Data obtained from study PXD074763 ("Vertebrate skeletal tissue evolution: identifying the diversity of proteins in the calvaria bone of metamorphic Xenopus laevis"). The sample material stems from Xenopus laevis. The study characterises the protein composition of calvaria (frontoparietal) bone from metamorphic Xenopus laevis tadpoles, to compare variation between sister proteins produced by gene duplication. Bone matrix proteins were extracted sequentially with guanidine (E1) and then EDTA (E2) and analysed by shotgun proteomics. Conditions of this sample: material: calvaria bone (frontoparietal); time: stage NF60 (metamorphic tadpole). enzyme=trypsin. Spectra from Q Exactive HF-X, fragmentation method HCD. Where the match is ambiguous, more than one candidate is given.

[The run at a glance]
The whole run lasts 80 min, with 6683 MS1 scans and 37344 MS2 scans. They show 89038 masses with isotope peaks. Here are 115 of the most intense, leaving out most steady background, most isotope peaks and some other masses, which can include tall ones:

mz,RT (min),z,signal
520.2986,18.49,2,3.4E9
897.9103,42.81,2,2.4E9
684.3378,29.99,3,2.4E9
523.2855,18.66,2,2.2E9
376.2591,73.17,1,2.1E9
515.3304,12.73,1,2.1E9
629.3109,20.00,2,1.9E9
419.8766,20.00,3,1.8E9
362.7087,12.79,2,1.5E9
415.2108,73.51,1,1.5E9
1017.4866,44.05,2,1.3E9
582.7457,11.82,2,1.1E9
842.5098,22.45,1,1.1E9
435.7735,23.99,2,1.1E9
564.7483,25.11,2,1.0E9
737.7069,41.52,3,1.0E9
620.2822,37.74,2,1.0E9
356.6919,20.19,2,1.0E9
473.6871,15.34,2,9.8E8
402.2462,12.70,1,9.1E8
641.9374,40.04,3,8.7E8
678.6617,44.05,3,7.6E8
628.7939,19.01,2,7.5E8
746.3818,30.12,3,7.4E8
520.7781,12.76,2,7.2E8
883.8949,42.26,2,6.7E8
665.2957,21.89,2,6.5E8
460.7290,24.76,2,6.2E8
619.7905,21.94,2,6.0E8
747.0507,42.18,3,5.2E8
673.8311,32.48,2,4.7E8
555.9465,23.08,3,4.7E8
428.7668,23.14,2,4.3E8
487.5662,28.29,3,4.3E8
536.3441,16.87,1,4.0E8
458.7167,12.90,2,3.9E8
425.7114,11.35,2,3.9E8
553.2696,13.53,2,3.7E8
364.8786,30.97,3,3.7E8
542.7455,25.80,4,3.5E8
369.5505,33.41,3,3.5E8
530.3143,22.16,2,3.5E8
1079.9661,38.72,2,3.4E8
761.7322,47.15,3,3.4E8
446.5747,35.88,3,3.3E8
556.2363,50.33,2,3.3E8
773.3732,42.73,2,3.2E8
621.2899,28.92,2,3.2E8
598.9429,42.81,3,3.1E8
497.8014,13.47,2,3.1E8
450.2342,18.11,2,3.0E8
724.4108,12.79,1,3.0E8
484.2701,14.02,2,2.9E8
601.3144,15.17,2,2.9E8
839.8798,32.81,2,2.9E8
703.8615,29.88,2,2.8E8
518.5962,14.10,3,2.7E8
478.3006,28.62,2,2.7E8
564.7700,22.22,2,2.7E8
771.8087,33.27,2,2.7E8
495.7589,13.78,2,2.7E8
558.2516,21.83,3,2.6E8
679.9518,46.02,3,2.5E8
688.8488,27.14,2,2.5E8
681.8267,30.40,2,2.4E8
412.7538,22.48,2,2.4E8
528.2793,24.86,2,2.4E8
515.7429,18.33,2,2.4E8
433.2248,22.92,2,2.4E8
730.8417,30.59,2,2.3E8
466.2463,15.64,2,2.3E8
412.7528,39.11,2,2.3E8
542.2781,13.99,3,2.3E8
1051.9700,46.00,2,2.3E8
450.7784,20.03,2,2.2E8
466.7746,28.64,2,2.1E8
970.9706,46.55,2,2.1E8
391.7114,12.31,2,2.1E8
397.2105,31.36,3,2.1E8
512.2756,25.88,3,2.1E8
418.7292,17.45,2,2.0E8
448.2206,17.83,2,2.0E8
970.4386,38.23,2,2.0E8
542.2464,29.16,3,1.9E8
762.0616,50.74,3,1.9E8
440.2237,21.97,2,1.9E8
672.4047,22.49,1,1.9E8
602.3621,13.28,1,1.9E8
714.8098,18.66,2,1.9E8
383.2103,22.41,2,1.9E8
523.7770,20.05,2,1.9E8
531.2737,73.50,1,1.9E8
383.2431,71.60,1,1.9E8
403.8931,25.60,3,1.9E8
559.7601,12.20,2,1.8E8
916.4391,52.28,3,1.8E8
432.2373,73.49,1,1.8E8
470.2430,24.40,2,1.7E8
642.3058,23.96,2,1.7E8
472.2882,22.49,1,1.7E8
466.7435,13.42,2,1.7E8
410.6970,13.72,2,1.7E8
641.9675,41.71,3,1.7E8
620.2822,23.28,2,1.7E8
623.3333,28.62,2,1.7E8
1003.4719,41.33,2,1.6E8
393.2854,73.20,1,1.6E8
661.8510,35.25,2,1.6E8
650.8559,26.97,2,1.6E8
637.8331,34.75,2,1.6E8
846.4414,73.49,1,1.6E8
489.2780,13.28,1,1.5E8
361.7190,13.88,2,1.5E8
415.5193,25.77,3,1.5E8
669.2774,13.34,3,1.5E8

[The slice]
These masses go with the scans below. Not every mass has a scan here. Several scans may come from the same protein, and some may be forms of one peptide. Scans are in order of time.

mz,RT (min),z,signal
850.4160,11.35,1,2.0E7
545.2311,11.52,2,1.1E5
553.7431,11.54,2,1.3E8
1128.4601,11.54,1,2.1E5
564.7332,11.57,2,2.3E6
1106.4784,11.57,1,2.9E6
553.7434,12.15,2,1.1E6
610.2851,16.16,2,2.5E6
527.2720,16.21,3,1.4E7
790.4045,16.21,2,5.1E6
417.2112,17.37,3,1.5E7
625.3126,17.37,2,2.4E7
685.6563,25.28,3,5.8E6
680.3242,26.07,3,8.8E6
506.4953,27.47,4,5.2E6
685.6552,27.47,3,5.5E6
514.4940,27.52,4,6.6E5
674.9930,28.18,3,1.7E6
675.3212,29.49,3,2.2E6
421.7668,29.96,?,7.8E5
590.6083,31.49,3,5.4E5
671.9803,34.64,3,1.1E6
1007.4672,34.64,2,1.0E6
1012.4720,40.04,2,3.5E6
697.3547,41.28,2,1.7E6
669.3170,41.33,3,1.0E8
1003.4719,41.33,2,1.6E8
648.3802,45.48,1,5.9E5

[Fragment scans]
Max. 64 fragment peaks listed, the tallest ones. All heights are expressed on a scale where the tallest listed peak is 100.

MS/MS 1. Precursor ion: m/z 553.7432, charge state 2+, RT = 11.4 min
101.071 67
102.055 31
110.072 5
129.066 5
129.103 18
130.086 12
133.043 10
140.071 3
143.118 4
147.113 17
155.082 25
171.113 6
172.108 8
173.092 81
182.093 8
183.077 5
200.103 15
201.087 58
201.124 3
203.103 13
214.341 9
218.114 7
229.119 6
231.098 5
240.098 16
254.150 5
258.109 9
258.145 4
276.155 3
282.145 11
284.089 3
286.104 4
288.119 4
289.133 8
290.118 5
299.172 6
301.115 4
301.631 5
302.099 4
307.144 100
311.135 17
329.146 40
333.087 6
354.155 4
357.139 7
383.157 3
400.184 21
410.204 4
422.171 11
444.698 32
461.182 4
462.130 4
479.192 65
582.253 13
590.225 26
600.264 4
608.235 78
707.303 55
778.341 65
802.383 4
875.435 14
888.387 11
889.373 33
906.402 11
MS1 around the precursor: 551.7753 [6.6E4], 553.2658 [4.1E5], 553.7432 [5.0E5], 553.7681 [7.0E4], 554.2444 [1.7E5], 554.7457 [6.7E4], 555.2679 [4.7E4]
Explained peaks: 147.11 = y1 +K, 307.14 = y2 +C[Carbamidomethyl], 422.17 = y3 +D, 479.19 = y4 +G, 608.24 = y5 +E, 707.30 = y6 +V, 354.16 = y6^2, 778.34 = y7 +A, 906.40 = y8 +Q, 201.09 = b2 +AE, 329.15 = b3 +Q, 400.18 = b4 +A, 129.10 = y1-H2O, 130.09 = y1-NH3, 289.13 = y2-H2O, 290.12 = y2-NH3, 461.18 = y4-H2O, 590.23 = y5-H2O, 888.39 = y8-H2O, 889.37 = y8-NH3, 444.70 = y8-H2O^2, 183.08 = b2-H2O, 311.14 = b3-H2O, 383.16 = b4-NH3, 173.09 = a2, 143.12 = internal AV-CO, 171.11 = internal AV, 172.11 = internal QA-CO, 200.10 = internal QA, 201.12 = internal VE-CO, 229.12 = internal VE, 240.10 = internal EQ-H2O, 258.11 = internal EQ, 284.09 = internal EGD-H2O, 299.17 = internal QAV, 302.10 = internal EGD, 333.09 = internal GDC[Carbamidomethyl], 462.13 = internal EGDC[Carbamidomethyl], 101.07 = immonium Q, 102.06 = immonium E, 133.04 = immonium C(cam)
Call: AEQAVEGDC[Carbamidomethyl]K
Probability correct: 99%
From: Alpha-2-HS-glycoprotein L homeolog precursor (MGC116429, Q4KLF4)

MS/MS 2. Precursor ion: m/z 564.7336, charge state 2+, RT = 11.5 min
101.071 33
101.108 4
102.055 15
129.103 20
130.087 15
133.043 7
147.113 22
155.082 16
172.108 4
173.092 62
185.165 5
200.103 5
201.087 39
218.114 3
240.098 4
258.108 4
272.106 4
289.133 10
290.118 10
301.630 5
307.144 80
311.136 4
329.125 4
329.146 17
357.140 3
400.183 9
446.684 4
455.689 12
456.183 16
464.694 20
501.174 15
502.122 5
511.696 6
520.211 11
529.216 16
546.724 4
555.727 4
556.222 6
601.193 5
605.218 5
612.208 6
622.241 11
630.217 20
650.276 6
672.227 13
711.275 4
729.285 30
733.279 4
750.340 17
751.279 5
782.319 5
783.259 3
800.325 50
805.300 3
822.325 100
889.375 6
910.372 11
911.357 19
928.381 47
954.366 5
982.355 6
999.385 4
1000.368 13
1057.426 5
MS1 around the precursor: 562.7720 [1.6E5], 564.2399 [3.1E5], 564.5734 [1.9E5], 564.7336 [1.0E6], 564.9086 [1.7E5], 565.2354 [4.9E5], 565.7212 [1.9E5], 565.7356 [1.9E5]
Against scan 1, this peptide measures about 21.98 Da heavier. The peaks in common include that scan's b2, b3, b4, y1 and y2. Shifted by that mass: scan 1's y5 to 630.22, y6 to 729.29, y7 to 800.33, y8 to 928.38.
Explained peaks: 147.11 = y1 +K, 307.14 = y2 +C[Carbamidomethyl], 630.22 = y5 +E[Cation:Na]GD, 729.29 = y6 +V, 800.33 = y7 +A, 928.38 = y8 +Q, 464.69 = y8^2, 1057.43 = y9 +E, 529.22 = y9^2, 201.09 = b2 +AE, 329.15 = b3 +Q, 400.18 = b4 +A, 650.28 = b6 +VE[Cation:Na], 822.33 = b8 +GD, 982.36 = b9 +C[Carbamidomethyl], 129.10 = y1-H2O, 130.09 = y1-NH3, 289.13 = y2-H2O, 290.12 = y2-NH3, 612.21 = y5-H2O, 711.28 = y6-H2O, 782.32 = y7-H2O, 910.37 = y8-H2O, 911.36 = y8-NH3, 455.69 = y8-H2O^2, 456.18 = y8-NH3^2, 520.21 = y9-H2O^2, 311.14 = b3-H2O, 805.30 = b8-NH3, 173.09 = a2, 954.37 = a9, 555.73 = prec-H2O^2, 556.22 = prec-NH3^2, 172.11 = internal QA-CO, 200.10 = internal QA, 240.10 = internal EQ-H2O, 258.11 = internal EQ, 101.07 = immonium Q, 101.11 = immonium K, 102.06 = immonium E, 133.04 = immonium C(cam)
Call: AEQAVEGDC[Carbamidomethyl]K and a sodium ion in place of a proton (+21.982 Da), position not fixed by the fragments
Probability correct: 90%
From: Alpha-2-HS-glycoprotein L homeolog precursor (MGC116429, Q4KLF4)

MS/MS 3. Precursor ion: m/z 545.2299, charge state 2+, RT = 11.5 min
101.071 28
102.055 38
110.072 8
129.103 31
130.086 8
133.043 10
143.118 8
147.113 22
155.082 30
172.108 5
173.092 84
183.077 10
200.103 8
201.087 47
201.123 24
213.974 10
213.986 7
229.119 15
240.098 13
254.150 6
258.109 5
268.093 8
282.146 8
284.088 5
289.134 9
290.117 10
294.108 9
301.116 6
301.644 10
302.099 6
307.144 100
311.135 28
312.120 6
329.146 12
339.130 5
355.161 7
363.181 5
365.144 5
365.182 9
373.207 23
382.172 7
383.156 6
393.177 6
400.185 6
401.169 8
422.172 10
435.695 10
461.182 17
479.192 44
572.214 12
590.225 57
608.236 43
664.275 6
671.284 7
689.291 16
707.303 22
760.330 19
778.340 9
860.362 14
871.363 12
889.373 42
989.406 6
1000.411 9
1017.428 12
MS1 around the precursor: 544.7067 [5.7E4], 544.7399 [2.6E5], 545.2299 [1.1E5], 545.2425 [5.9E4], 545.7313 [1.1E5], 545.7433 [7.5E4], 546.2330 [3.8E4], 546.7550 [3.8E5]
Compared with scan 1, the neutral mass is about 17.03 Da lighter. The peaks in common include scan 1's b2, y1, y2, y3, y4, y5, y6 and y7. Moved by the same mass: scan 1's b3 to 312.12, b4 to 383.16, y8 to 889.37.
Explained peaks: 147.11 = y1 +K, 307.14 = y2 +C[Carbamidomethyl], 422.17 = y3 +D, 479.19 = y4 +G, 608.24 = y5 +E, 707.30 = y6 +V, 778.34 = y7 +A, 889.37 = y8 +Q[Ammonia-loss], 201.09 = b2 +AE, 312.12 = b3 +Q[Ammonia-loss], 383.16 = b4 +A, 129.10 = y1-H2O, 130.09 = y1-NH3, 289.13 = y2-H2O, 290.12 = y2-NH3, 461.18 = y4-H2O, 590.23 = y5-H2O, 689.29 = y6-H2O, 760.33 = y7-H2O, 871.36 = y8-H2O, 1000.41 = y9-H2O, 183.08 = b2-H2O, 294.11 = b3-H2O, 365.14 = b4-H2O, 173.09 = a2, 355.16 = a4, 201.12 = internal VE-CO, 229.12 = internal VE, 282.15 = internal Q[Ammonia-loss]AV, 284.09 = internal EGD-H2O, 302.10 = internal EGD, 401.17 = internal VEGD, 102.06 = immonium E, 133.04 = immonium C(cam)
Call: AEQ[Ammonia-loss]AVEGDC[Carbamidomethyl]K
Probability correct: 75%
From: Alpha-2-HS-glycoprotein L homeolog precursor (MGC116429, Q4KLF4), if the peptide is right

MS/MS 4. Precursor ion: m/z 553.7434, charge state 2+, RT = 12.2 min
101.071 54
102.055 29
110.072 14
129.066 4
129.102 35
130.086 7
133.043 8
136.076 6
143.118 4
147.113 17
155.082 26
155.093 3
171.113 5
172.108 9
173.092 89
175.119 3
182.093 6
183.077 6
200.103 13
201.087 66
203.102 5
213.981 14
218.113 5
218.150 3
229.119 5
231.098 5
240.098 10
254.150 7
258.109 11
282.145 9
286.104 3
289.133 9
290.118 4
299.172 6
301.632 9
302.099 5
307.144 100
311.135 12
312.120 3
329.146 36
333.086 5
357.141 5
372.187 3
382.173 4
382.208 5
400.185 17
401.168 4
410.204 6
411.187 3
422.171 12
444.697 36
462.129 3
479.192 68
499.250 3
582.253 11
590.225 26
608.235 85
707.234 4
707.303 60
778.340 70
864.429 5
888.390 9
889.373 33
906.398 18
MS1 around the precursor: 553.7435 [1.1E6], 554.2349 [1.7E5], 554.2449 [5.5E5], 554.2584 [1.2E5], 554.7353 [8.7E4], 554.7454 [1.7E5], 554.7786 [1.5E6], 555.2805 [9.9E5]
Same precursor as scan 1. The peaks in common include that scan's y1, y2, y3, y4, y5, y6, y7 and y8.
Explained peaks: 147.11 = y1 +K, 307.14 = y2 +C[Carbamidomethyl], 422.17 = y3 +D, 479.19 = y4 +G, 608.24 = y5 +E, 707.30 = y6 +V, 778.34 = y7 +A, 906.40 = y8 +Q, 201.09 = b2 +AE, 329.15 = b3 +Q, 400.19 = b4 +A, 499.25 = b5 +V, 129.10 = y1-H2O, 130.09 = y1-NH3, 289.13 = y2-H2O, 290.12 = y2-NH3, 590.23 = y5-H2O, 888.39 = y8-H2O, 889.37 = y8-NH3, 444.70 = y8-H2O^2, 183.08 = b2-H2O, 311.14 = b3-H2O, 312.12 = b3-NH3, 382.17 = b4-H2O, 173.09 = a2, 372.19 = a4, 143.12 = internal AV-CO, 171.11 = internal AV, 172.11 = internal QA-CO, 200.10 = internal QA, 229.12 = internal VE, 240.10 = internal EQ-H2O, 258.11 = internal EQ, 299.17 = internal QAV, 302.10 = internal EGD, 333.09 = internal GDC[Carbamidomethyl], 401.17 = internal VEGD, 462.13 = internal EGDC[Carbamidomethyl], 101.07 = immonium Q, 102.06 = immonium E, 133.04 = immonium C(cam)
Call: AEQAVEGDC[Carbamidomethyl]K
Probability correct: 99%
From: Alpha-2-HS-glycoprotein L homeolog precursor (MGC116429, Q4KLF4)

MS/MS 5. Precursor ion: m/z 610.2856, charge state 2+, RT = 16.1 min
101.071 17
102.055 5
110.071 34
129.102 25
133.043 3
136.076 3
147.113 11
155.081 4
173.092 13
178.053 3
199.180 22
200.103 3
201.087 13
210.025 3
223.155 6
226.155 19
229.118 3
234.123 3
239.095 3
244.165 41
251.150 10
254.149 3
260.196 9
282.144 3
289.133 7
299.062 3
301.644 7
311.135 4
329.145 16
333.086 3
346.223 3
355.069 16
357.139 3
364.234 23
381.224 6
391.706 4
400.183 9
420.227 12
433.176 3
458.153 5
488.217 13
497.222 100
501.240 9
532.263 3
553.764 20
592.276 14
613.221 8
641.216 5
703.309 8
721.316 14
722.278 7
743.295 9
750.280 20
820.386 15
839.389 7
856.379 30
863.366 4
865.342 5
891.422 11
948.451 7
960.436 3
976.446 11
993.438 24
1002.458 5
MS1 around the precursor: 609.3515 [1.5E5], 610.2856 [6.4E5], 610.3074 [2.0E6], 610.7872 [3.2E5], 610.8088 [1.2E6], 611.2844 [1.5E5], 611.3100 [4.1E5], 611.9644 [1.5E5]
Relative to scan 4, this peptide measures about 113.08 Da heavier. Recurring here: that scan's b2, b3 and b4. Moved by the same mass: that scan's y1 to 260.20 (y2 here), y2 to 420.23 (y3 here), y4 to 592.28 (y5 here), y5 to 721.32 (y6 here), y6 to 820.39 (y7 here).
Explained peaks: 260.20 = y2 +KI, 420.23 = y3 +C[Carbamidomethyl], 592.28 = y5 +GD, 721.32 = y6 +E, 820.39 = y7 +V, 891.42 = y8 +A, 201.09 = b2 +AE, 329.15 = b3 +Q, 400.18 = b4 +A, 703.31 = y6-H2O, 1002.46 = y9-NH3, 501.24 = y9-H2O^2, 311.14 = b3-H2O, 173.09 = a2, 333.09 = internal GDC[Carbamidomethyl], 101.07 = immonium Q, 102.06 = immonium E, 133.04 = immonium C(cam)
Call: AEQAVEGDC[Carbamidomethyl]KI
Probability correct: 99%
From: Alpha-2-HS-glycoprotein L homeolog precursor (MGC116429, Q4KLF4)

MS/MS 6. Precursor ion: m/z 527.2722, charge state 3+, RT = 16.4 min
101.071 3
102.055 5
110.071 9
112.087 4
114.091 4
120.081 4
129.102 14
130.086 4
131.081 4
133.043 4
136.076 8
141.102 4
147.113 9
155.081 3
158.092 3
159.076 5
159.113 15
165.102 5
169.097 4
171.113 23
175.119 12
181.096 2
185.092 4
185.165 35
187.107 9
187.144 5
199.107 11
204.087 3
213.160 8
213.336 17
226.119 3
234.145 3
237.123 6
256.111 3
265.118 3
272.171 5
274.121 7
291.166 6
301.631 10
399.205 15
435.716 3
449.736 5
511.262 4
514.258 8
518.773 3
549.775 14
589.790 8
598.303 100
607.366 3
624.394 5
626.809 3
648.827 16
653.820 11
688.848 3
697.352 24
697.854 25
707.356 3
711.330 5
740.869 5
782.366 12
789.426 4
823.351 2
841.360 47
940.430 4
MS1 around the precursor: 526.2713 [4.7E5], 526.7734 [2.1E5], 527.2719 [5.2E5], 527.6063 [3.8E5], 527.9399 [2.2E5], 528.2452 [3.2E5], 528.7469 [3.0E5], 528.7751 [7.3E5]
Explained peaks: 175.12 = y1 +R, 272.17 = y2 +P, 624.39 = y5 +PVR, 449.74 = y7^2 +NC[Carbamidomethyl], 514.26 = y8^2 +E, 549.78 = y9^2 +A, 598.30 = y10^2 +P, 648.83 = y11^2 +T, 697.35 = y12^2 +P, 740.87 = y13^2 +S, 187.11 = b2 +VS, 158.09 = y1-NH3, 607.37 = y5-NH3, 589.79 = y10-NH3^2, 169.10 = b2-H2O, 159.11 = a2, 102.06 = immonium E, 112.09 = immonium R-NH3, 133.04 = immonium C(cam), 697.85 = y12^2 13C
Call: VSPTPAENC[Carbamidomethyl]PVRPR
Probability correct: 99%
From: Alpha-2-HS-glycoprotein L homeolog precursor (MGC116429, Q4KLF4)

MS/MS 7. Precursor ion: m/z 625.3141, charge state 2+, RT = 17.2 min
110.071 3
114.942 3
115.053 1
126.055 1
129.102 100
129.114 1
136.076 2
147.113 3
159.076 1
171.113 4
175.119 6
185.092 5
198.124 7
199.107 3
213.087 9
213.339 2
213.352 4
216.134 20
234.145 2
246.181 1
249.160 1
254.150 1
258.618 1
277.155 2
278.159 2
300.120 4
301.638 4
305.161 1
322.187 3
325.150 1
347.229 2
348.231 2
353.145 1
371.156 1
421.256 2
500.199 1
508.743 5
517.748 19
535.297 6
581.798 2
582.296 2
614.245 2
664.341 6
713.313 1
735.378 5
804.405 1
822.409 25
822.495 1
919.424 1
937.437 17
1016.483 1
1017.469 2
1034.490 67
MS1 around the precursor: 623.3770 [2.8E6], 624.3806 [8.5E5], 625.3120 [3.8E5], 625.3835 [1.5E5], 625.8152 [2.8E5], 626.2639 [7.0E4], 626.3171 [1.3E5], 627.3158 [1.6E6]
Explained peaks: 175.12 = y1 +R, 322.19 = y2 +F, 421.26 = y3 +V, 535.30 = y4 +N, 664.34 = y5 +E, 735.38 = y6 +A, 822.41 = y7 +S, 937.44 = y8 +D, 1034.49 = y9 +P, 517.75 = y9^2, 581.80 = y10^2 +K, 216.13 = b2 +SK, 305.16 = y2-NH3, 804.41 = y7-H2O, 919.42 = y8-H2O, 1016.48 = y9-H2O, 1017.47 = y9-NH3, 508.74 = y9-H2O^2, 198.12 = b2-H2O, 199.11 = b2-NH3, 159.08 = internal SA, 185.09 = internal PD-CO, 213.09 = internal PD, 300.12 = internal PDS, 371.16 = internal PDSA, 500.20 = internal PDSAE, 614.25 = internal PDSAEN, 129.11 = immonium R, 582.30 = y10^2 13C
Call: SKPDSAENVFR
Probability correct: 99%
From: Alpha-2-HS-glycoprotein L homeolog precursor (MGC116429, Q4KLF4)

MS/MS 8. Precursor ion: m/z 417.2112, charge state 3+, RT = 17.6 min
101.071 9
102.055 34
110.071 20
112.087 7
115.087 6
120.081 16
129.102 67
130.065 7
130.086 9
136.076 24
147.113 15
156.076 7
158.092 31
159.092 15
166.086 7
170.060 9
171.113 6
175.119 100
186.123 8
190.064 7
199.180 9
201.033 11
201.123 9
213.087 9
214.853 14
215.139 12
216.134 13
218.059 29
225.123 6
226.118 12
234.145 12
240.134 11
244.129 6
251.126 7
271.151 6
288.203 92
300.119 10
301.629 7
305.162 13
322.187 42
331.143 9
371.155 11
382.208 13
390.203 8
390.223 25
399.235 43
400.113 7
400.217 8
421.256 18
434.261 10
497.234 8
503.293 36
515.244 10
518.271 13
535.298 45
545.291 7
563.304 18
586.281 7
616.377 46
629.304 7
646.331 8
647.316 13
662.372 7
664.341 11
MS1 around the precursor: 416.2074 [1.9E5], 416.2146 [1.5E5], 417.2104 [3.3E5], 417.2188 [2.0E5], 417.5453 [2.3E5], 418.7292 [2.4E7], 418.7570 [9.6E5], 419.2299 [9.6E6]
Same neutral mass as scan 7, at another charge and at about the same time. The peaks in common include that scan's b2, y1, y2, y3, y4 and y5.
Explained peaks: 175.12 = y1 +R, 322.19 = y2 +F, 421.26 = y3 +V, 535.30 = y4 +N, 664.34 = y5 +E, 216.13 = b2 +SK, 515.24 = b5 +PDS, 586.28 = b6 +A, 158.09 = y1-NH3, 305.16 = y2-NH3, 518.27 = y4-NH3, 646.33 = y5-H2O, 647.32 = y5-NH3, 497.23 = b5-H2O, 300.12 = internal PDS, 371.16 = internal PDSA, 102.06 = immonium E, 112.09 = immonium R-NH3, 120.08 = immonium F
Call: SKPDSAENVFR
Probability correct: 98%
From: Alpha-2-HS-glycoprotein L homeolog precursor (MGC116429, Q4KLF4)

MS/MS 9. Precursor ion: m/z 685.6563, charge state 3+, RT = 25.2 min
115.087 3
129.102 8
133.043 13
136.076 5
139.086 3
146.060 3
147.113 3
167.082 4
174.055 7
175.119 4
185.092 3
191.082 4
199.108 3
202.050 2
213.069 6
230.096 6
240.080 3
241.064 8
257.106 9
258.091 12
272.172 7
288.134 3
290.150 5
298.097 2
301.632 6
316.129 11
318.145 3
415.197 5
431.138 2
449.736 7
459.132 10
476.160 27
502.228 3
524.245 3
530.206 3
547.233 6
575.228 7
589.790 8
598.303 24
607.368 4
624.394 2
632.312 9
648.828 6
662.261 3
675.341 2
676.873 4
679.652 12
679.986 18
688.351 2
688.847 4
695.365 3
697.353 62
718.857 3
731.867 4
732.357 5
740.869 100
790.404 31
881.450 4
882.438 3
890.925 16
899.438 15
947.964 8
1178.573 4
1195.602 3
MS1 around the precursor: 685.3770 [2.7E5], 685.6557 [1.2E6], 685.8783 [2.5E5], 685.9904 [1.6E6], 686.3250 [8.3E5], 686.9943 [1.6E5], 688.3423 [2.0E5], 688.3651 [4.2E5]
Against scan 6, this peptide measures about 475.15 Da heavier. Recurring here: scan 6's y1, y2, y5, y7^2, y10^2, y11^2, y12^2 and y13^2. Shifted by that mass: that scan's b2 to 662.26 (b5 here).
Explained peaks: 175.12 = y1 +R, 272.17 = y2 +P, 624.39 = y5 +PVR, 449.74 = y7^2 +NC[Carbamidomethyl], 1195.60 = y10 +PAE, 598.30 = y10^2, 648.83 = y11^2 +T, 697.35 = y12^2 +P, 740.87 = y13^2 +S, 790.40 = y14^2 +V, 899.44 = y15^2 +W[Dioxidation], 947.96 = y16^2 +P, 632.31 = y16^3, 258.09 = b2 +C[Carbamidomethyl]P, 476.16 = b3 +W[Dioxidation], 575.23 = b4 +V, 662.26 = b5 +S, 607.37 = y5-NH3, 1178.57 = y10-NH3, 589.79 = y10-NH3^2, 688.35 = y12-H2O^2, 688.85 = y12-NH3^2, 731.87 = y13-H2O^2, 732.36 = y13-NH3^2, 890.93 = y15-NH3^2, 240.08 = b2-H2O, 133.04 = a1, 230.10 = a2, 547.23 = a4, 679.65 = prec-H2O^3, 679.99 = prec-NH3^3, 167.08 = internal SP-H2O, 185.09 = internal SP, 199.11 = internal PT, 288.13 = internal PW[Dioxidation]-CO, 290.15 = internal W[Dioxidation]V-CO, 316.13 = internal PW[Dioxidation], 318.15 = internal W[Dioxidation]V, 415.20 = internal PW[Dioxidation]V, 502.23 = internal PW[Dioxidation]VS
Call: C[Carbamidomethyl]PW[Dioxidation]VSPTPAENC[Carbamidomethyl]PVRPR
Probability correct: 90%
From: Alpha-2-HS-glycoprotein L homeolog precursor (MGC116429, Q4KLF4)

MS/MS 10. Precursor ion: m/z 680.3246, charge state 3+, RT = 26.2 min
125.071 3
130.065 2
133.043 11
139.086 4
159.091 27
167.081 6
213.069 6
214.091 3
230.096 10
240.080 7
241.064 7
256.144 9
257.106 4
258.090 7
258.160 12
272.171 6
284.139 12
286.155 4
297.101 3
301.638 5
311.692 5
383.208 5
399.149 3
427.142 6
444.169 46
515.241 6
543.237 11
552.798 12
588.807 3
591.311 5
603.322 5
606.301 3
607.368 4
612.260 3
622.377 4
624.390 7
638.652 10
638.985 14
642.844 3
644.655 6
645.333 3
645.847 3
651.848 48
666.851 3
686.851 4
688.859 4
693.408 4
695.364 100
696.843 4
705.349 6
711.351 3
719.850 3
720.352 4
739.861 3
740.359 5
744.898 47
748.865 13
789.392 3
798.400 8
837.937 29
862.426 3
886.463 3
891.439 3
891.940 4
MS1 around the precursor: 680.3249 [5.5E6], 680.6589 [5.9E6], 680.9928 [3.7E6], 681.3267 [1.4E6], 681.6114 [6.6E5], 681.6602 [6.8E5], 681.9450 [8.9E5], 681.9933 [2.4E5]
Explained peaks: 272.17 = y2 +PR, 624.39 = y5 +PVR, 606.30 = y10^2, 705.35 = y12^2 +PT, 748.87 = y13^2 +S, 798.40 = y14^2 +V, 891.44 = y15^2 +W, 258.09 = b2 +C[Carbamidomethyl]P, 444.17 = b3 +W, 543.24 = b4 +V, 607.37 = y5-NH3, 696.84 = y12-NH3^2, 739.86 = y13-H2O^2, 740.36 = y13-NH3^2, 789.39 = y14-H2O^2, 240.08 = b2-H2O, 612.26 = b5-H2O, 133.04 = a1, 230.10 = a2, 515.24 = a4, 383.21 = internal PWV, 159.09 = immonium W, 891.94 = y15^2 13C
Call: C[Carbamidomethyl]PWVSPTP[Oxidation]AENC[Carbamidomethyl]PVRPR
Probability correct: 35%
From: Alpha-2-HS-glycoprotein L homeolog precursor (MGC116429, Q4KLF4), if the peptide is right

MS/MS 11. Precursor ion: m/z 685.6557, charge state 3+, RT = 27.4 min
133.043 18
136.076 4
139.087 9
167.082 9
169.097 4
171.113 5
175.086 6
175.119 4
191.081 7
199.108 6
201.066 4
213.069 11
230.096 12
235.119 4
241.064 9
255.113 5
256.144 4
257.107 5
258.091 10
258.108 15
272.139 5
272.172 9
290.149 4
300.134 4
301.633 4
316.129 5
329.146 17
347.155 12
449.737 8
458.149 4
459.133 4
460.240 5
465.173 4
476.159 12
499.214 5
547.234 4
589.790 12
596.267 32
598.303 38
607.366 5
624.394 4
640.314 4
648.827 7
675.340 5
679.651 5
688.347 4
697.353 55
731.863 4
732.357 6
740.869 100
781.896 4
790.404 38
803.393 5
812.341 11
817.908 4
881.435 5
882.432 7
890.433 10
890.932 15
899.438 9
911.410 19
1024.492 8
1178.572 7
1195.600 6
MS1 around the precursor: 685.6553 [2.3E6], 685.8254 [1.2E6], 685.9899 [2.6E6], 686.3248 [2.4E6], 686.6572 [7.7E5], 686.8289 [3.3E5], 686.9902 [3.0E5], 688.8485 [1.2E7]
The same precursor as scan 9, but 2 min later. Recurring here: scan 9's y7^2, y10, y10^2, y11^2, y12^2, y13^2, y14^2 and y15^2.
Explained peaks: 175.12 = y1 +R, 272.17 = y2 +P, 624.39 = y5 +PVR, 449.74 = y7^2 +NC[Carbamidomethyl], 1195.60 = y10 +PAE, 598.30 = y10^2, 648.83 = y11^2 +T, 697.35 = y12^2 +P, 740.87 = y13^2 +S, 790.40 = y14^2 +V, 899.44 = y15^2 +W[Dioxidation], 258.09 = b2 +C[Carbamidomethyl]P, 476.16 = b3 +W[Dioxidation], 607.37 = y5-NH3, 881.44 = y7-NH3, 1178.57 = y10-NH3, 589.79 = y10-NH3^2, 640.31 = y11-NH3^2, 688.35 = y12-H2O^2, 731.86 = y13-H2O^2, 732.36 = y13-NH3^2, 781.90 = y14-NH3^2, 890.43 = y15-H2O^2, 890.93 = y15-NH3^2, 458.15 = b3-H2O, 133.04 = a1, 230.10 = a2, 679.65 = prec-H2O^3, 169.10 = internal PA, 171.11 = internal PT-CO, 199.11 = internal PT, 316.13 = internal PW[Dioxidation]
Call: C[Carbamidomethyl]PW[Dioxidation]VSPTPAENC[Carbamidomethyl]PVRPR
Probability correct: 90%
From: Alpha-2-HS-glycoprotein L homeolog precursor (MGC116429, Q4KLF4)

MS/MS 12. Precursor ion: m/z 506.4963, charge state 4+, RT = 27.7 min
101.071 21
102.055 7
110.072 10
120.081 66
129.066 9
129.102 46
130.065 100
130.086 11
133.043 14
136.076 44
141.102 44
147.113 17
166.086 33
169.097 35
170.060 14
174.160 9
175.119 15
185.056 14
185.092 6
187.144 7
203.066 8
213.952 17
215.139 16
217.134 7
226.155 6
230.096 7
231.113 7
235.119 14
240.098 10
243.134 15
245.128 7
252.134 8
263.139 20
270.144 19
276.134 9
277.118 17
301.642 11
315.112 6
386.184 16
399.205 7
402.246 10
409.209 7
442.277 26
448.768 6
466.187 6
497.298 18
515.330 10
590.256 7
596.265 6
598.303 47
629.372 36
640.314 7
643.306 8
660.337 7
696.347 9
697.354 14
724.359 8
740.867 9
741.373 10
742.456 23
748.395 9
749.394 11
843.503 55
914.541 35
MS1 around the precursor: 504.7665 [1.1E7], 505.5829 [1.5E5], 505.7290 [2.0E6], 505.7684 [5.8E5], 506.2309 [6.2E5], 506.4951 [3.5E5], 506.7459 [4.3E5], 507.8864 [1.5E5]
Compared with scan 11, the neutral mass is about 31.99 Da lighter. Recurring here: that scan's y1, y10^2, y12^2 and y13^2.
Explained peaks: 175.12 = y1 +R, 598.30 = y10^2, 399.21 = y10^3, 697.35 = y12^2 +PT, 740.87 = y13^2 +S, 640.31 = y11-NH3^2, 133.04 = a1, 230.10 = a2, 102.06 = immonium E, 741.37 = y13^2 13C
Call: C[Carbamidomethyl]PWVSPTPAENC[Carbamidomethyl]PVRPR
Probability correct: 90%
From: Alpha-2-HS-glycoprotein L homeolog precursor (MGC116429, Q4KLF4)

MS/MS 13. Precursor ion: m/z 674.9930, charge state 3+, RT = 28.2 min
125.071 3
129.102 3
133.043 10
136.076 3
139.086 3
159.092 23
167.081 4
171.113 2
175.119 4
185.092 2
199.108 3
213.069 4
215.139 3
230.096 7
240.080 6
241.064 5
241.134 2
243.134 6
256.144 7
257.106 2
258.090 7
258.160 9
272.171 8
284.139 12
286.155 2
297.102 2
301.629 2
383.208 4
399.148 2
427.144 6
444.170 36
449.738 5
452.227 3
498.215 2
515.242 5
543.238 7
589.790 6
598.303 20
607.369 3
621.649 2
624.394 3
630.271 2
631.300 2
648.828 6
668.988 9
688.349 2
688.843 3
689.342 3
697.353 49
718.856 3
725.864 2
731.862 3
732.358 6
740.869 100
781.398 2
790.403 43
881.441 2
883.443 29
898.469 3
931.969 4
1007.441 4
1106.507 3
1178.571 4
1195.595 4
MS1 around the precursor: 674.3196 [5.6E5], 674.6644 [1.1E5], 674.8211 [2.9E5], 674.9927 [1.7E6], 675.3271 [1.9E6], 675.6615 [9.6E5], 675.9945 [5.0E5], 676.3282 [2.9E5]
The same neutral mass as scan 12, at another charge and at about the same time. Shared peaks include that scan's y1, y10^2, y12^2 and y13^2.
Explained peaks: 175.12 = y1 +R, 272.17 = y2 +P, 624.39 = y5 +PVR, 898.47 = y7 +NC[Carbamidomethyl], 449.74 = y7^2, 1195.60 = y10 +PAE, 598.30 = y10^2, 648.83 = y11^2 +T, 697.35 = y12^2 +P, 740.87 = y13^2 +S, 790.40 = y14^2 +V, 883.44 = y15^2 +W, 931.97 = y16^2 +P, 621.65 = y16^3, 258.09 = b2 +C[Carbamidomethyl]P, 444.17 = b3 +W, 543.24 = b4 +V, 630.27 = b5 +S, 607.37 = y5-NH3, 881.44 = y7-NH3, 1178.57 = y10-NH3, 589.79 = y10-NH3^2, 688.35 = y12-H2O^2, 688.84 = y12-NH3^2, 731.86 = y13-H2O^2, 732.36 = y13-NH3^2, 781.40 = y14-H2O^2, 240.08 = b2-H2O, 133.04 = a1, 230.10 = a2, 515.24 = a4, 668.99 = prec-H2O^3, 167.08 = internal SP-H2O, 171.11 = internal PT-CO, 185.09 = internal SP, 199.11 = internal PT, 256.14 = internal PW-CO, 258.16 = internal WV-CO, 284.14 = internal PW, 286.16 = internal WV, 383.21 = internal PWV, 159.09 = immonium W, 689.34 = y12-NH3^2 13C
Call: C[Carbamidomethyl]PWVSPTPAENC[Carbamidomethyl]PVRPR
Probability correct: 99%
From: Alpha-2-HS-glycoprotein L homeolog precursor (MGC116429, Q4KLF4)

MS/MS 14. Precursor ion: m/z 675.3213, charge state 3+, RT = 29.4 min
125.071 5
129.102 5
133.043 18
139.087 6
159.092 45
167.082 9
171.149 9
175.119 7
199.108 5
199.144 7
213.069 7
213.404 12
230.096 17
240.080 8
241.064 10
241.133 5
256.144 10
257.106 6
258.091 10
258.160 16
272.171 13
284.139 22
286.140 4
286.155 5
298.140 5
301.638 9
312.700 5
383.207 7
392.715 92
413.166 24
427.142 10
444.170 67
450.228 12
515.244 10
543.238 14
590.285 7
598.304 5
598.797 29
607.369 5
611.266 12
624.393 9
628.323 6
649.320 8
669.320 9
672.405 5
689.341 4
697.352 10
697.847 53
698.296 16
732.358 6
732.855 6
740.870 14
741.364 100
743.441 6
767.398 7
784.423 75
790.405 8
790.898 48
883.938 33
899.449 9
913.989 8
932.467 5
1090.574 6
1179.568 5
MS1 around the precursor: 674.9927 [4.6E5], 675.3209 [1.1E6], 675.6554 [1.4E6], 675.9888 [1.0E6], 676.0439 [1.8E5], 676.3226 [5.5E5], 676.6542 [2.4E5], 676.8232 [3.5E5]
Against scan 13, this peptide measures about 0.98 Da heavier. Shared peaks include that scan's b2, b3, b4, y1, y2 and y5. Moved by the same mass, divided by the ion's charge: scan 13's y7 to 899.45, y7^2 to 450.23, y10^2 to 598.80, y11^2 to 649.32, y12^2 to 697.85.
Explained peaks: 175.12 = y1 +R, 272.17 = y2 +P, 624.39 = y5 +PVR, 312.70 = y5^2, 784.42 = y6 +C[Carbamidomethyl], 392.72 = y6^2, 899.45 = y7 +N[Deamidated], 450.23 = y7^2, 598.80 = y10^2 +PAE, 649.32 = y11^2 +T, 697.85 = y12^2 +P, 741.36 = y13^2 +S, 790.90 = y14^2 +V, 883.94 = y15^2 +W, 932.47 = y16^2 +P, 258.09 = b2 +C[Carbamidomethyl]P, 444.17 = b3 +W, 543.24 = b4 +V, 607.37 = y5-NH3, 767.40 = y6-NH3, 1179.57 = y10-NH3, 590.29 = y10-NH3^2, 732.36 = y13-H2O^2, 732.86 = y13-NH3^2, 240.08 = b2-H2O, 133.04 = a1, 230.10 = a2, 515.24 = a4, 669.32 = prec-H2O^3, 199.11 = internal PT, 256.14 = internal PW-CO, 258.16 = internal WV-CO, 284.14 = internal PW, 286.14 = internal SPT, 286.16 = internal WV, 298.14 = internal PAE, 383.21 = internal PWV, 413.17 = internal PAEN[Deamidated], 611.27 = internal PTPAEN[Deamidated], 159.09 = immonium W
Call: C[Carbamidomethyl]PWVSPTPAEN[Deamidated]C[Carbamidomethyl]PVRPR
Probability correct: 99%
From: Alpha-2-HS-glycoprotein L homeolog precursor (MGC116429, Q4KLF4)

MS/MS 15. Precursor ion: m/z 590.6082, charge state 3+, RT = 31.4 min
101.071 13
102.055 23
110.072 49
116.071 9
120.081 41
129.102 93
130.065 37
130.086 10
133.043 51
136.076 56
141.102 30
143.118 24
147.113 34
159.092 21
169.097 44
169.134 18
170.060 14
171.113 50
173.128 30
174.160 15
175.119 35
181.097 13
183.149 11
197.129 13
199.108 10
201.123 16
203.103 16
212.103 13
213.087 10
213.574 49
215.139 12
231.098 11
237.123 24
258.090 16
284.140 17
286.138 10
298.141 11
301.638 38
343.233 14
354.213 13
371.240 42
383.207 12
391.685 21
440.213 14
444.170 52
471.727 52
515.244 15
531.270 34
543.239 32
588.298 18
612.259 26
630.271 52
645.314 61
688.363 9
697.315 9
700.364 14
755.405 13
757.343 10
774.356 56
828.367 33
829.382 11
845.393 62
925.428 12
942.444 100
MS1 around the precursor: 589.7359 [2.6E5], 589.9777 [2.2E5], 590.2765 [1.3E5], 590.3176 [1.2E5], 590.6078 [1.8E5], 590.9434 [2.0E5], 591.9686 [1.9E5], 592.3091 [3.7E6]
Compared with scan 13, this peptide measures about 253.15 Da lighter. Shared peaks include that scan's b2, b3, b4, b5 and y1. Moved by the same mass, divided by the ion's charge: scan 13's y5 to 371.24 (y3 here), y7 to 645.31 (y5 here), y10 to 942.44 (y8 here), y10^2 to 471.73 (y8^2 here).
Explained peaks: 175.12 = y1 +R, 371.24 = y3 +PV, 531.27 = y4 +C[Carbamidomethyl], 645.31 = y5 +N, 774.36 = y6 +E, 845.39 = y7 +A, 942.44 = y8 +P, 471.73 = y8^2, 258.09 = b2 +C[Carbamidomethyl]P, 444.17 = b3 +W, 543.24 = b4 +V, 630.27 = b5 +S, 828.37 = b7 +PT, 925.43 = b8 +P, 354.21 = y3-NH3, 612.26 = b5-H2O, 133.04 = a1, 515.24 = a4, 141.10 = internal PA-CO, 169.10 = internal PA, 169.13 = internal PV-CO, 171.11 = internal PT-CO, 181.10 = internal PT-H2O, 197.13 = internal PV, 199.11 = internal PT, 284.14 = internal PW, 286.14 = internal SPT, 298.14 = internal PAE, 383.21 = internal PWV, 102.06 = immonium E, 159.09 = immonium W
Call: C[Carbamidomethyl]PWVSPTPAENC[Carbamidomethyl]PVR
Probability correct: 99%
From: Alpha-2-HS-glycoprotein L homeolog precursor (MGC116429, Q4KLF4)

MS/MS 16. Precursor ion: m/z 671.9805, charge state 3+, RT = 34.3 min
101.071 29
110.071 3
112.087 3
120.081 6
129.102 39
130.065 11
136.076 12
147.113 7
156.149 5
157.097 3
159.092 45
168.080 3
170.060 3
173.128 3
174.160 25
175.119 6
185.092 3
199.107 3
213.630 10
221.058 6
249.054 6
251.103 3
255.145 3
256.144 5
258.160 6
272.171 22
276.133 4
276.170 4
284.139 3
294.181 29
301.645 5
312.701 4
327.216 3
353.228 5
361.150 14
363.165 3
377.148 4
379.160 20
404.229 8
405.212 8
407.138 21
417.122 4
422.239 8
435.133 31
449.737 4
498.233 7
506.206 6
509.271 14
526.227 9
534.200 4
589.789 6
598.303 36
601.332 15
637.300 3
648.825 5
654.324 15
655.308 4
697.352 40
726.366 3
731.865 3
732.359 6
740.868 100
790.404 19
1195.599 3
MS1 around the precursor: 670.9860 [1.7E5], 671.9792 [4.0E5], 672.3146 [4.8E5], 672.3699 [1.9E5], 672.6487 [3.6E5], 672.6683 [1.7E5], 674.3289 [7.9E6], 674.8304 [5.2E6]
Relative to scan 12, this peptide measures about 9.04 Da lighter. The peaks in common include that scan's y1, y10^2, y12^2 and y13^2.
Explained peaks: 175.12 = y1 +R, 272.17 = y2 +P, 312.70 = y5^2 +PVR, 449.74 = y7^2 +NC[Carbamidomethyl], 1195.60 = y10 +PAE, 598.30 = y10^2, 648.83 = y11^2 +T, 697.35 = y12^2 +P, 740.87 = y13^2 +S, 790.40 = y14^2 +V, 249.05 = b2 +C[Trioxidation]P, 435.13 = b3 +W, 534.20 = b4 +V, 255.15 = y2-NH3, 589.79 = y10-NH3^2, 731.87 = y13-H2O^2, 732.36 = y13-NH3^2, 417.12 = b3-H2O, 221.06 = a2, 407.14 = a3, 506.21 = a4, 157.10 = internal SP-CO, 185.09 = internal SP, 199.11 = internal PT, 256.14 = internal PW-CO, 284.14 = internal PW, 353.23 = internal PVR, 112.09 = immonium R-NH3, 159.09 = immonium W
Call: C[Trioxidation]PWVSPTPAENC[Carbamidomethyl]PVRPR
Probability correct: 85%
From: Alpha-2-HS-glycoprotein L homeolog precursor (MGC116429, Q4KLF4)

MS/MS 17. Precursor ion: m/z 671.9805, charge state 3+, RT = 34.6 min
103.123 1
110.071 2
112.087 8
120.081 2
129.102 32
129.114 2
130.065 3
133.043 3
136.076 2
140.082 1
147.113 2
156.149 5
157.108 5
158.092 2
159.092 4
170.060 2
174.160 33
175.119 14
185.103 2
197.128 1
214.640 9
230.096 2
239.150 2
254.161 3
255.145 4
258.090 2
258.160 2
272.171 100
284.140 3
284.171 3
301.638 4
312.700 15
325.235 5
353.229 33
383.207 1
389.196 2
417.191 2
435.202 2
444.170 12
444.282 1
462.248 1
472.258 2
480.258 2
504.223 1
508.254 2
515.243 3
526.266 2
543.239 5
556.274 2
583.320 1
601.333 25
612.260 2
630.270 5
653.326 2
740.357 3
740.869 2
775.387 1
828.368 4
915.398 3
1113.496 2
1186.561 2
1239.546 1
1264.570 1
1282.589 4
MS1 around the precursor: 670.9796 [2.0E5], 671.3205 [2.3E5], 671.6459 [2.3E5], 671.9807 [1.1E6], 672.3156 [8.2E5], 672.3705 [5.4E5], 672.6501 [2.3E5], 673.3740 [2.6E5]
The same precursor as scan 16 and at about the same time. A modification may sit on another residue here, which would move the fragments between the two sites. Recurring here: that scan's y1, y2 and y5^2.
Explained peaks: 175.12 = y1 +R, 272.17 = y2 +P, 214.64 = y3^2 +R, 312.70 = y5^2 +PV, 775.39 = y6 +C[Trioxidation], 1186.56 = y10, 258.09 = b2 +C[Carbamidomethyl]P, 444.17 = b3 +W, 543.24 = b4 +V, 630.27 = b5 +S, 828.37 = b7 +PT, 1239.55 = b11, 157.11 = y1-H2O, 158.09 = y1-NH3, 254.16 = y2-H2O, 255.15 = y2-NH3, 612.26 = b5-H2O, 133.04 = a1, 230.10 = a2, 515.24 = a4, 197.13 = internal PV, 284.14 = internal PW, 353.23 = internal PVR, 383.21 = internal PWV, 504.22 = internal C[Trioxidation]PVR, 112.09 = immonium R-NH3, 129.11 = immonium R, 159.09 = immonium W
Call: C[Carbamidomethyl]PWVSPTPAENC[Trioxidation]PVRPR
Probability correct: 90%
From: Alpha-2-HS-glycoprotein L homeolog precursor (MGC116429, Q4KLF4)

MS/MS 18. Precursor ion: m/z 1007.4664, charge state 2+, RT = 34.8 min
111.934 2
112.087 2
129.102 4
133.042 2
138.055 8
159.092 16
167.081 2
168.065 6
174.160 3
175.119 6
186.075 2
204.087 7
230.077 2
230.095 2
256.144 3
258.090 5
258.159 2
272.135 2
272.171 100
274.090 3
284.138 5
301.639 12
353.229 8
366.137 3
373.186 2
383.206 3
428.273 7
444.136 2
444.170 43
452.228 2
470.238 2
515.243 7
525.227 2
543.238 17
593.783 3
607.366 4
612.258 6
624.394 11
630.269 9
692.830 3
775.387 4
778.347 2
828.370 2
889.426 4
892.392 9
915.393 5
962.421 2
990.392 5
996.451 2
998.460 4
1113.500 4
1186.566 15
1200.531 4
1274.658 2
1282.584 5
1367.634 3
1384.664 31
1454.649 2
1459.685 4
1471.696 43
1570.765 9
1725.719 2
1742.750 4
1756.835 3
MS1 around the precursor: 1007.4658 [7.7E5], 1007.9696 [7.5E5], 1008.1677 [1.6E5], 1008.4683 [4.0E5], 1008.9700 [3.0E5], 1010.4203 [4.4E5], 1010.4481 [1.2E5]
The same neutral mass as scan 17, in a different charge state and at about the same time. The peaks in common include that scan's b3, b4, b5, b7, y1, y2, y6 and y10.
Explained peaks: 175.12 = y1 +R, 272.17 = y2 +P, 428.27 = y3 +R, 624.39 = y5 +PV, 775.39 = y6 +C[Trioxidation], 889.43 = y7 +N, 1186.57 = y10 +PAE, 593.78 = y10^2, 1384.66 = y12 +PT, 692.83 = y12^2, 1471.70 = y13 +S, 1570.77 = y14 +V, 1756.84 = y15 +W, 258.09 = b2 +C[Carbamidomethyl]P, 444.17 = b3 +W, 543.24 = b4 +V, 630.27 = b5 +S, 828.37 = b7 +PT, 996.45 = b9 +PA, 1742.75 = b15, 607.37 = y5-NH3, 1367.63 = y12-NH3, 525.23 = b4-H2O, 612.26 = b5-H2O, 1725.72 = b15-NH3, 133.04 = a1, 230.10 = a2, 515.24 = a4, 998.46 = prec-H2O^2, 256.14 = internal PW-CO, 284.14 = internal PW, 353.23 = internal PVR, 373.19 = internal WVS, 383.21 = internal PWV, 470.24 = internal PWVS, 112.09 = immonium R-NH3, 159.09 = immonium W
Call: C[Carbamidomethyl]PWVSPTPAENC[Trioxidation]PVRPR
Probability correct: 90%
From: Alpha-2-HS-glycoprotein L homeolog precursor (MGC116429, Q4KLF4)

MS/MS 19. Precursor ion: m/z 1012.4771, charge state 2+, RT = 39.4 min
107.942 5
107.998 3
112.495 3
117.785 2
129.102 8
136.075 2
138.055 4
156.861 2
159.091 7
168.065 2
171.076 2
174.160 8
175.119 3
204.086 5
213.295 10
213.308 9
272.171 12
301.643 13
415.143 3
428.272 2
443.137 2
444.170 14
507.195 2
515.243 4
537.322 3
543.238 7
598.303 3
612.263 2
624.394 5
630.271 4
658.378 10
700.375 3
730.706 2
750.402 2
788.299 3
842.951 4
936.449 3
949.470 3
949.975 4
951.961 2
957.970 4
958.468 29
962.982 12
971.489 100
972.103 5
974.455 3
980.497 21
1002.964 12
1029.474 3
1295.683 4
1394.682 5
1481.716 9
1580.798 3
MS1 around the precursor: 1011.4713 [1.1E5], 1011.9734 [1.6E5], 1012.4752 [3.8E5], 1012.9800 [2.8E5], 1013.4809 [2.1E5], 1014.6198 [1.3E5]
Explained peaks: nothing assigned
Call: not identified

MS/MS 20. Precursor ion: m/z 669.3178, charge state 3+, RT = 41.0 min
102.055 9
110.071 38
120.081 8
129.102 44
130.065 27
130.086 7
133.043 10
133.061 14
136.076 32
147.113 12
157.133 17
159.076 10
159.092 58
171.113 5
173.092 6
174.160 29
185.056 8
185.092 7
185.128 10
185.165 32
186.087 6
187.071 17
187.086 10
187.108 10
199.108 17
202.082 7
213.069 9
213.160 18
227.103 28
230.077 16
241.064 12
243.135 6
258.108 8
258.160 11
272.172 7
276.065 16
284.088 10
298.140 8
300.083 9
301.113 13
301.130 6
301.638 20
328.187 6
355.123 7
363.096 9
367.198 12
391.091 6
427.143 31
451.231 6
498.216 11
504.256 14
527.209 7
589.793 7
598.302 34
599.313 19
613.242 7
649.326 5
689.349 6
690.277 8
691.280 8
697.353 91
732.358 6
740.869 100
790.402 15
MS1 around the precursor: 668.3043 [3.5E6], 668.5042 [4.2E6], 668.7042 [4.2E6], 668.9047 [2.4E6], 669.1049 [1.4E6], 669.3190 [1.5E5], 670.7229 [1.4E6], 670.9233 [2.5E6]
Explained peaks: 272.17 = y2 +PR, 598.30 = y10^2, 697.35 = y12^2 +PT, 740.87 = y13^2 +S, 790.40 = y14^2 +V, 241.06 = b2 +C[Pyro-carbamidomethyl]P, 427.14 = b3 +W, 613.24 = b5 +VS, 589.79 = y10-NH3^2, 732.36 = y13-NH3^2, 213.07 = a2, 298.14 = internal PAE, 367.20 = internal PTPA, 102.06 = immonium E, 133.04 = immonium C(cam), 159.09 = immonium W
Call: C[Pyro-carbamidomethyl]PWVSPTPAENC[Carbamidomethyl]PVRPR
Probability correct: 40%
From: Alpha-2-HS-glycoprotein L homeolog precursor (MGC116429, Q4KLF4), if the peptide is right

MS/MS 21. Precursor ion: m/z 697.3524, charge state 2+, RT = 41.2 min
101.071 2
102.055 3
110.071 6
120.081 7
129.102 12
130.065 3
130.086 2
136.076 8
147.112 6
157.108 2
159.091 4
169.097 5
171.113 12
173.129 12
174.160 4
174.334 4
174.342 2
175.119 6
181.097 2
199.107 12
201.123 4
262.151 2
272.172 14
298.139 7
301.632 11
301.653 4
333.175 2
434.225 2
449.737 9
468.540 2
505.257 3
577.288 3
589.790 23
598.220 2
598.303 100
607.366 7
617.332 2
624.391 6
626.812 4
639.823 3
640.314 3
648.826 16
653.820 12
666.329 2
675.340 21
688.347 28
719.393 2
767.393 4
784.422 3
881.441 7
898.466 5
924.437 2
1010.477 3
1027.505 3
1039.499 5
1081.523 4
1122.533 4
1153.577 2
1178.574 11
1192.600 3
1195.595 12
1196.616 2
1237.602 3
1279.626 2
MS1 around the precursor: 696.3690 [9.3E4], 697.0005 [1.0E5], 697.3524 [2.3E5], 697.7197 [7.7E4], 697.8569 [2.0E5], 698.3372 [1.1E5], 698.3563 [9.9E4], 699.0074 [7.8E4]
Against scan 6, the neutral mass is about 186.10 Da lighter. The peaks in common include that scan's y1, y2, y5, y7^2, y10^2 and y11^2.
Explained peaks: 175.12 = y1 +R, 272.17 = y2 +P, 624.39 = y5 +PVR, 784.42 = y6 +C[Carbamidomethyl], 898.47 = y7 +N, 449.74 = y7^2, 1027.51 = y8 +E, 1195.60 = y10 +PA, 598.30 = y10^2, 648.83 = y11^2 +T, 199.11 = b2 +PT, 1122.53 = b10, 157.11 = y1-H2O, 607.37 = y5-NH3, 767.39 = y6-NH3, 881.44 = y7-NH3, 1010.48 = y8-NH3, 505.26 = y8-H2O^2, 1081.52 = y9-NH3, 1178.57 = y10-NH3, 589.79 = y10-NH3^2, 1279.63 = y11-NH3, 639.82 = y11-H2O^2, 640.31 = y11-NH3^2, 181.10 = b2-H2O, 171.11 = a2, 688.35 = prec-H2O^2, 169.10 = internal PA, 298.14 = internal PAE, 102.06 = immonium E
Call: PTPAENC[Carbamidomethyl]PVRPR
Probability correct: 99%
From: Alpha-2-HS-glycoprotein L homeolog precursor (MGC116429, Q4KLF4)

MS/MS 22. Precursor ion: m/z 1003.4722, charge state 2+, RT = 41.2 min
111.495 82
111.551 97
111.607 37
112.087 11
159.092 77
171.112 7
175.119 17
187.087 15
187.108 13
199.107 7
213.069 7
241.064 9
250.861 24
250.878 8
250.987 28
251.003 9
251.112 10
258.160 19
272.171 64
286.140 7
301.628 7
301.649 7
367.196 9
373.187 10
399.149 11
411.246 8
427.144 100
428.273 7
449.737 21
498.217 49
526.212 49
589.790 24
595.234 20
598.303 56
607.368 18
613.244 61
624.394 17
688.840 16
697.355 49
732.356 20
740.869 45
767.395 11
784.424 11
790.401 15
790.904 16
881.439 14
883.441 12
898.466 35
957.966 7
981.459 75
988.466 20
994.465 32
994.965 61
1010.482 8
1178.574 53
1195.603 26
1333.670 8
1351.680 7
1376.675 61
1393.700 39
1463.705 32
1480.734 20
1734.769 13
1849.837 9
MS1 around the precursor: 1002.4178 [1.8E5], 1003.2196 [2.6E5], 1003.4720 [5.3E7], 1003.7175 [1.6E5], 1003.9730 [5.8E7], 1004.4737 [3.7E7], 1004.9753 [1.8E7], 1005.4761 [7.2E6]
Against scan 12, this peptide measures about 17.03 Da lighter. Recurring here: scan 12's y1, y10^2, y12^2 and y13^2.
Explained peaks: 175.12 = y1 +R, 272.17 = y2 +P, 428.27 = y3 +R, 624.39 = y5 +PV, 784.42 = y6 +C[Carbamidomethyl], 898.47 = y7 +N, 1195.60 = y10 +PAE, 598.30 = y10^2, 1393.70 = y12 +PT, 697.36 = y12^2, 1480.73 = y13 +S, 740.87 = y13^2, 790.40 = y14^2 +V, 883.44 = y15^2 +W, 241.06 = b2 +C[Pyro-carbamidomethyl]P, 427.14 = b3 +W, 526.21 = b4 +V, 613.24 = b5 +S, 1734.77 = b15, 411.25 = y3-NH3, 607.37 = y5-NH3, 767.40 = y6-NH3, 881.44 = y7-NH3, 1010.48 = y8-NH3, 1178.57 = y10-NH3, 589.79 = y10-NH3^2, 1376.68 = y12-NH3, 688.84 = y12-NH3^2, 1463.71 = y13-NH3, 732.36 = y13-NH3^2, 595.23 = b5-H2O, 213.07 = a2, 399.15 = a3, 498.22 = a4, 994.47 = prec-H2O^2, 994.97 = prec-NH3^2, 171.11 = internal PT-CO, 187.11 = internal VS, 199.11 = internal PT, 286.14 = internal SPT, 367.20 = internal PTPA, 373.19 = internal WVS, 112.09 = immonium R-NH3, 159.09 = immonium W, 790.90 = y14^2 13C
Call: C[Pyro-carbamidomethyl]PWVSPTPAENC[Carbamidomethyl]PVRPR
Probability correct: 75%
From: Alpha-2-HS-glycoprotein L homeolog precursor (MGC116429, Q4KLF4), if the peptide is right

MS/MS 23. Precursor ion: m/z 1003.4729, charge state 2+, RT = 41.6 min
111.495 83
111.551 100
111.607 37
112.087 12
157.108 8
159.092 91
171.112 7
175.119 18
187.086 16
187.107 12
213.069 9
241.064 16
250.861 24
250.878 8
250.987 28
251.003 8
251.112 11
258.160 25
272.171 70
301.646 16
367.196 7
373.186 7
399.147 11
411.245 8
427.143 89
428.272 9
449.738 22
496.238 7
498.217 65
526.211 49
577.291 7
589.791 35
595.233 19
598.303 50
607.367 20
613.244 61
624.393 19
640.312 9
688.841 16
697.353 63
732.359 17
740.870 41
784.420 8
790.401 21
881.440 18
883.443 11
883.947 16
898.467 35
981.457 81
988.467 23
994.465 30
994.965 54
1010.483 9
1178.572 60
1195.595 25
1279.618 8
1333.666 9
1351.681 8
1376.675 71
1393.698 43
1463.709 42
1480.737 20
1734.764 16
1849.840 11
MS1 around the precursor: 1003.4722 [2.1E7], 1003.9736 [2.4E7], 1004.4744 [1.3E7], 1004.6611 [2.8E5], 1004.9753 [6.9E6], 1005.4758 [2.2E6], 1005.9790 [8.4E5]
Against scan 12, this peptide measures about 17.02 Da lighter. Recurring here: that scan's y1, y10^2, y12^2 and y13^2.
Explained peaks: 175.12 = y1 +R, 272.17 = y2 +P, 428.27 = y3 +R, 624.39 = y5 +PV, 784.42 = y6 +C[Carbamidomethyl], 898.47 = y7 +N, 1195.60 = y10 +PAE, 598.30 = y10^2, 1393.70 = y12 +PT, 697.35 = y12^2, 1480.74 = y13 +S, 740.87 = y13^2, 790.40 = y14^2 +V, 883.44 = y15^2 +W, 241.06 = b2 +C[Pyro-carbamidomethyl]P, 427.14 = b3 +W, 526.21 = b4 +V, 613.24 = b5 +S, 1734.76 = b15, 157.11 = y1-H2O, 411.25 = y3-NH3, 607.37 = y5-NH3, 881.44 = y7-NH3, 1010.48 = y8-NH3, 1178.57 = y10-NH3, 589.79 = y10-NH3^2, 1279.62 = y11-NH3, 640.31 = y11-NH3^2, 1376.68 = y12-NH3, 688.84 = y12-NH3^2, 1463.71 = y13-NH3, 732.36 = y13-NH3^2, 595.23 = b5-H2O, 213.07 = a2, 399.15 = a3, 498.22 = a4, 994.47 = prec-H2O^2, 994.97 = prec-NH3^2, 187.11 = internal VS, 367.20 = internal PTPA, 373.19 = internal WVS, 496.24 = internal PTPAE, 112.09 = immonium R-NH3, 159.09 = immonium W, 883.95 = y15^2 13C
Call: C[Pyro-carbamidomethyl]PWVSPTPAENC[Carbamidomethyl]PVRPR
Probability correct: 75%
From: Alpha-2-HS-glycoprotein L homeolog precursor (MGC116429, Q4KLF4), if the peptide is right

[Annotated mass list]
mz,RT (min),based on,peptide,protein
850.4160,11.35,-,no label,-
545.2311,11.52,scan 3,AEQ[Ammonia-loss]AVEGDC[Carbamidomethyl]K (uncertain),"Alpha-2-HS-glycoprotein L homeolog precursor (Q4KLF4), if the peptide is right"
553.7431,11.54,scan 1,AEQAVEGDC[Carbamidomethyl]K,Alpha-2-HS-glycoprotein L homeolog precursor (Q4KLF4)
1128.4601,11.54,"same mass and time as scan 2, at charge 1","AEQAVEGDC[Carbamidomethyl]K plus a sodium ion in place of a proton (+21.982 Da), site not determined",Alpha-2-HS-glycoprotein L homeolog precursor (Q4KLF4)
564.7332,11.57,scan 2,AEQAVEGDC[Carbamidomethyl]K + a sodium ion in place of a proton (+21.982 Da) (site open),Alpha-2-HS-glycoprotein L homeolog precursor (Q4KLF4)
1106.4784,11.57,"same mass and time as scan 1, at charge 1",AEQAVEGDC[Carbamidomethyl]K,Alpha-2-HS-glycoprotein L homeolog precursor (Q4KLF4)
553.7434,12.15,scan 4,AEQAVEGDC[Carbamidomethyl]K,Alpha-2-HS-glycoprotein L homeolog precursor (Q4KLF4)
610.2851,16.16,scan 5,AEQAVEGDC[Carbamidomethyl]KI,Alpha-2-HS-glycoprotein L homeolog precursor (Q4KLF4)
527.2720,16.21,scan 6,VSPTPAENC[Carbamidomethyl]PVRPR,Alpha-2-HS-glycoprotein L homeolog precursor (Q4KLF4)
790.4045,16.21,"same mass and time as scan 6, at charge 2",VSPTPAENC[Carbamidomethyl]PVRPR,Alpha-2-HS-glycoprotein L homeolog precursor (Q4KLF4)
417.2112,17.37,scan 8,SKPDSAENVFR,Alpha-2-HS-glycoprotein L homeolog precursor (Q4KLF4)
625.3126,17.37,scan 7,SKPDSAENVFR,Alpha-2-HS-glycoprotein L homeolog precursor (Q4KLF4)
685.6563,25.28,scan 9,C[Carbamidomethyl]PW[Dioxidation]VSPTPAENC[Carbamidomethyl]PVRPR,Alpha-2-HS-glycoprotein L homeolog precursor (Q4KLF4)
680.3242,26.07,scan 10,C[Carbamidomethyl]PWVSPTP[Oxidation]AENC[Carbamidomethyl]PVRPR (only a guess),"Alpha-2-HS-glycoprotein L homeolog precursor (Q4KLF4), if the peptide is right"
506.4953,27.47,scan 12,C[Carbamidomethyl]PWVSPTPAENC[Carbamidomethyl]PVRPR,Alpha-2-HS-glycoprotein L homeolog precursor (Q4KLF4)
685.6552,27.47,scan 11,C[Carbamidomethyl]PW[Dioxidation]VSPTPAENC[Carbamidomethyl]PVRPR,Alpha-2-HS-glycoprotein L homeolog precursor (Q4KLF4)
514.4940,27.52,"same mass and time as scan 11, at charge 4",C[Carbamidomethyl]PW[Dioxidation]VSPTPAENC[Carbamidomethyl]PVRPR,Alpha-2-HS-glycoprotein L homeolog precursor (Q4KLF4)
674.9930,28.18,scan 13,C[Carbamidomethyl]PWVSPTPAENC[Carbamidomethyl]PVRPR,Alpha-2-HS-glycoprotein L homeolog precursor (Q4KLF4)
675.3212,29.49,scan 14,C[Carbamidomethyl]PWVSPTPAEN[Deamidated]C[Carbamidomethyl]PVRPR,Alpha-2-HS-glycoprotein L homeolog precursor (Q4KLF4)
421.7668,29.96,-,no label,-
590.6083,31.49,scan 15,C[Carbamidomethyl]PWVSPTPAENC[Carbamidomethyl]PVR,Alpha-2-HS-glycoprotein L homeolog precursor (Q4KLF4)
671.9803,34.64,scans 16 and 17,C[Carbamidomethyl]PWVSPTPAENC[Trioxidation]PVRPR,Alpha-2-HS-glycoprotein L homeolog precursor (Q4KLF4)
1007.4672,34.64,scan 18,C[Carbamidomethyl]PWVSPTPAENC[Trioxidation]PVRPR,Alpha-2-HS-glycoprotein L homeolog precursor (Q4KLF4)
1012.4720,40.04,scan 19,no label,-
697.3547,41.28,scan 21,PTPAENC[Carbamidomethyl]PVRPR,Alpha-2-HS-glycoprotein L homeolog precursor (Q4KLF4)
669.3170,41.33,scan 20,C[Pyro-carbamidomethyl]PWVSPTPAENC[Carbamidomethyl]PVRPR (only a guess),"Alpha-2-HS-glycoprotein L homeolog precursor (Q4KLF4), if the peptide is right"
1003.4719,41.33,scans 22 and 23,C[Pyro-carbamidomethyl]PWVSPTPAENC[Carbamidomethyl]PVRPR (uncertain),"Alpha-2-HS-glycoprotein L homeolog precursor (Q4KLF4), if the peptide is right"
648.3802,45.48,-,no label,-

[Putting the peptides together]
- Scans 1, 2, 4, 5, 6, 7, 8, 9, 11, 12, 13, 14, 15, 16, 17, 18 and 21: 7 peptides of Alpha-2-HS-glycoprotein L homeolog precursor (MGC116429, Q4KLF4). These scans cover residues 85-112 and 130-140 of its 336 residues. Scans 3, 10, 20, 22 and 23 may belong here too.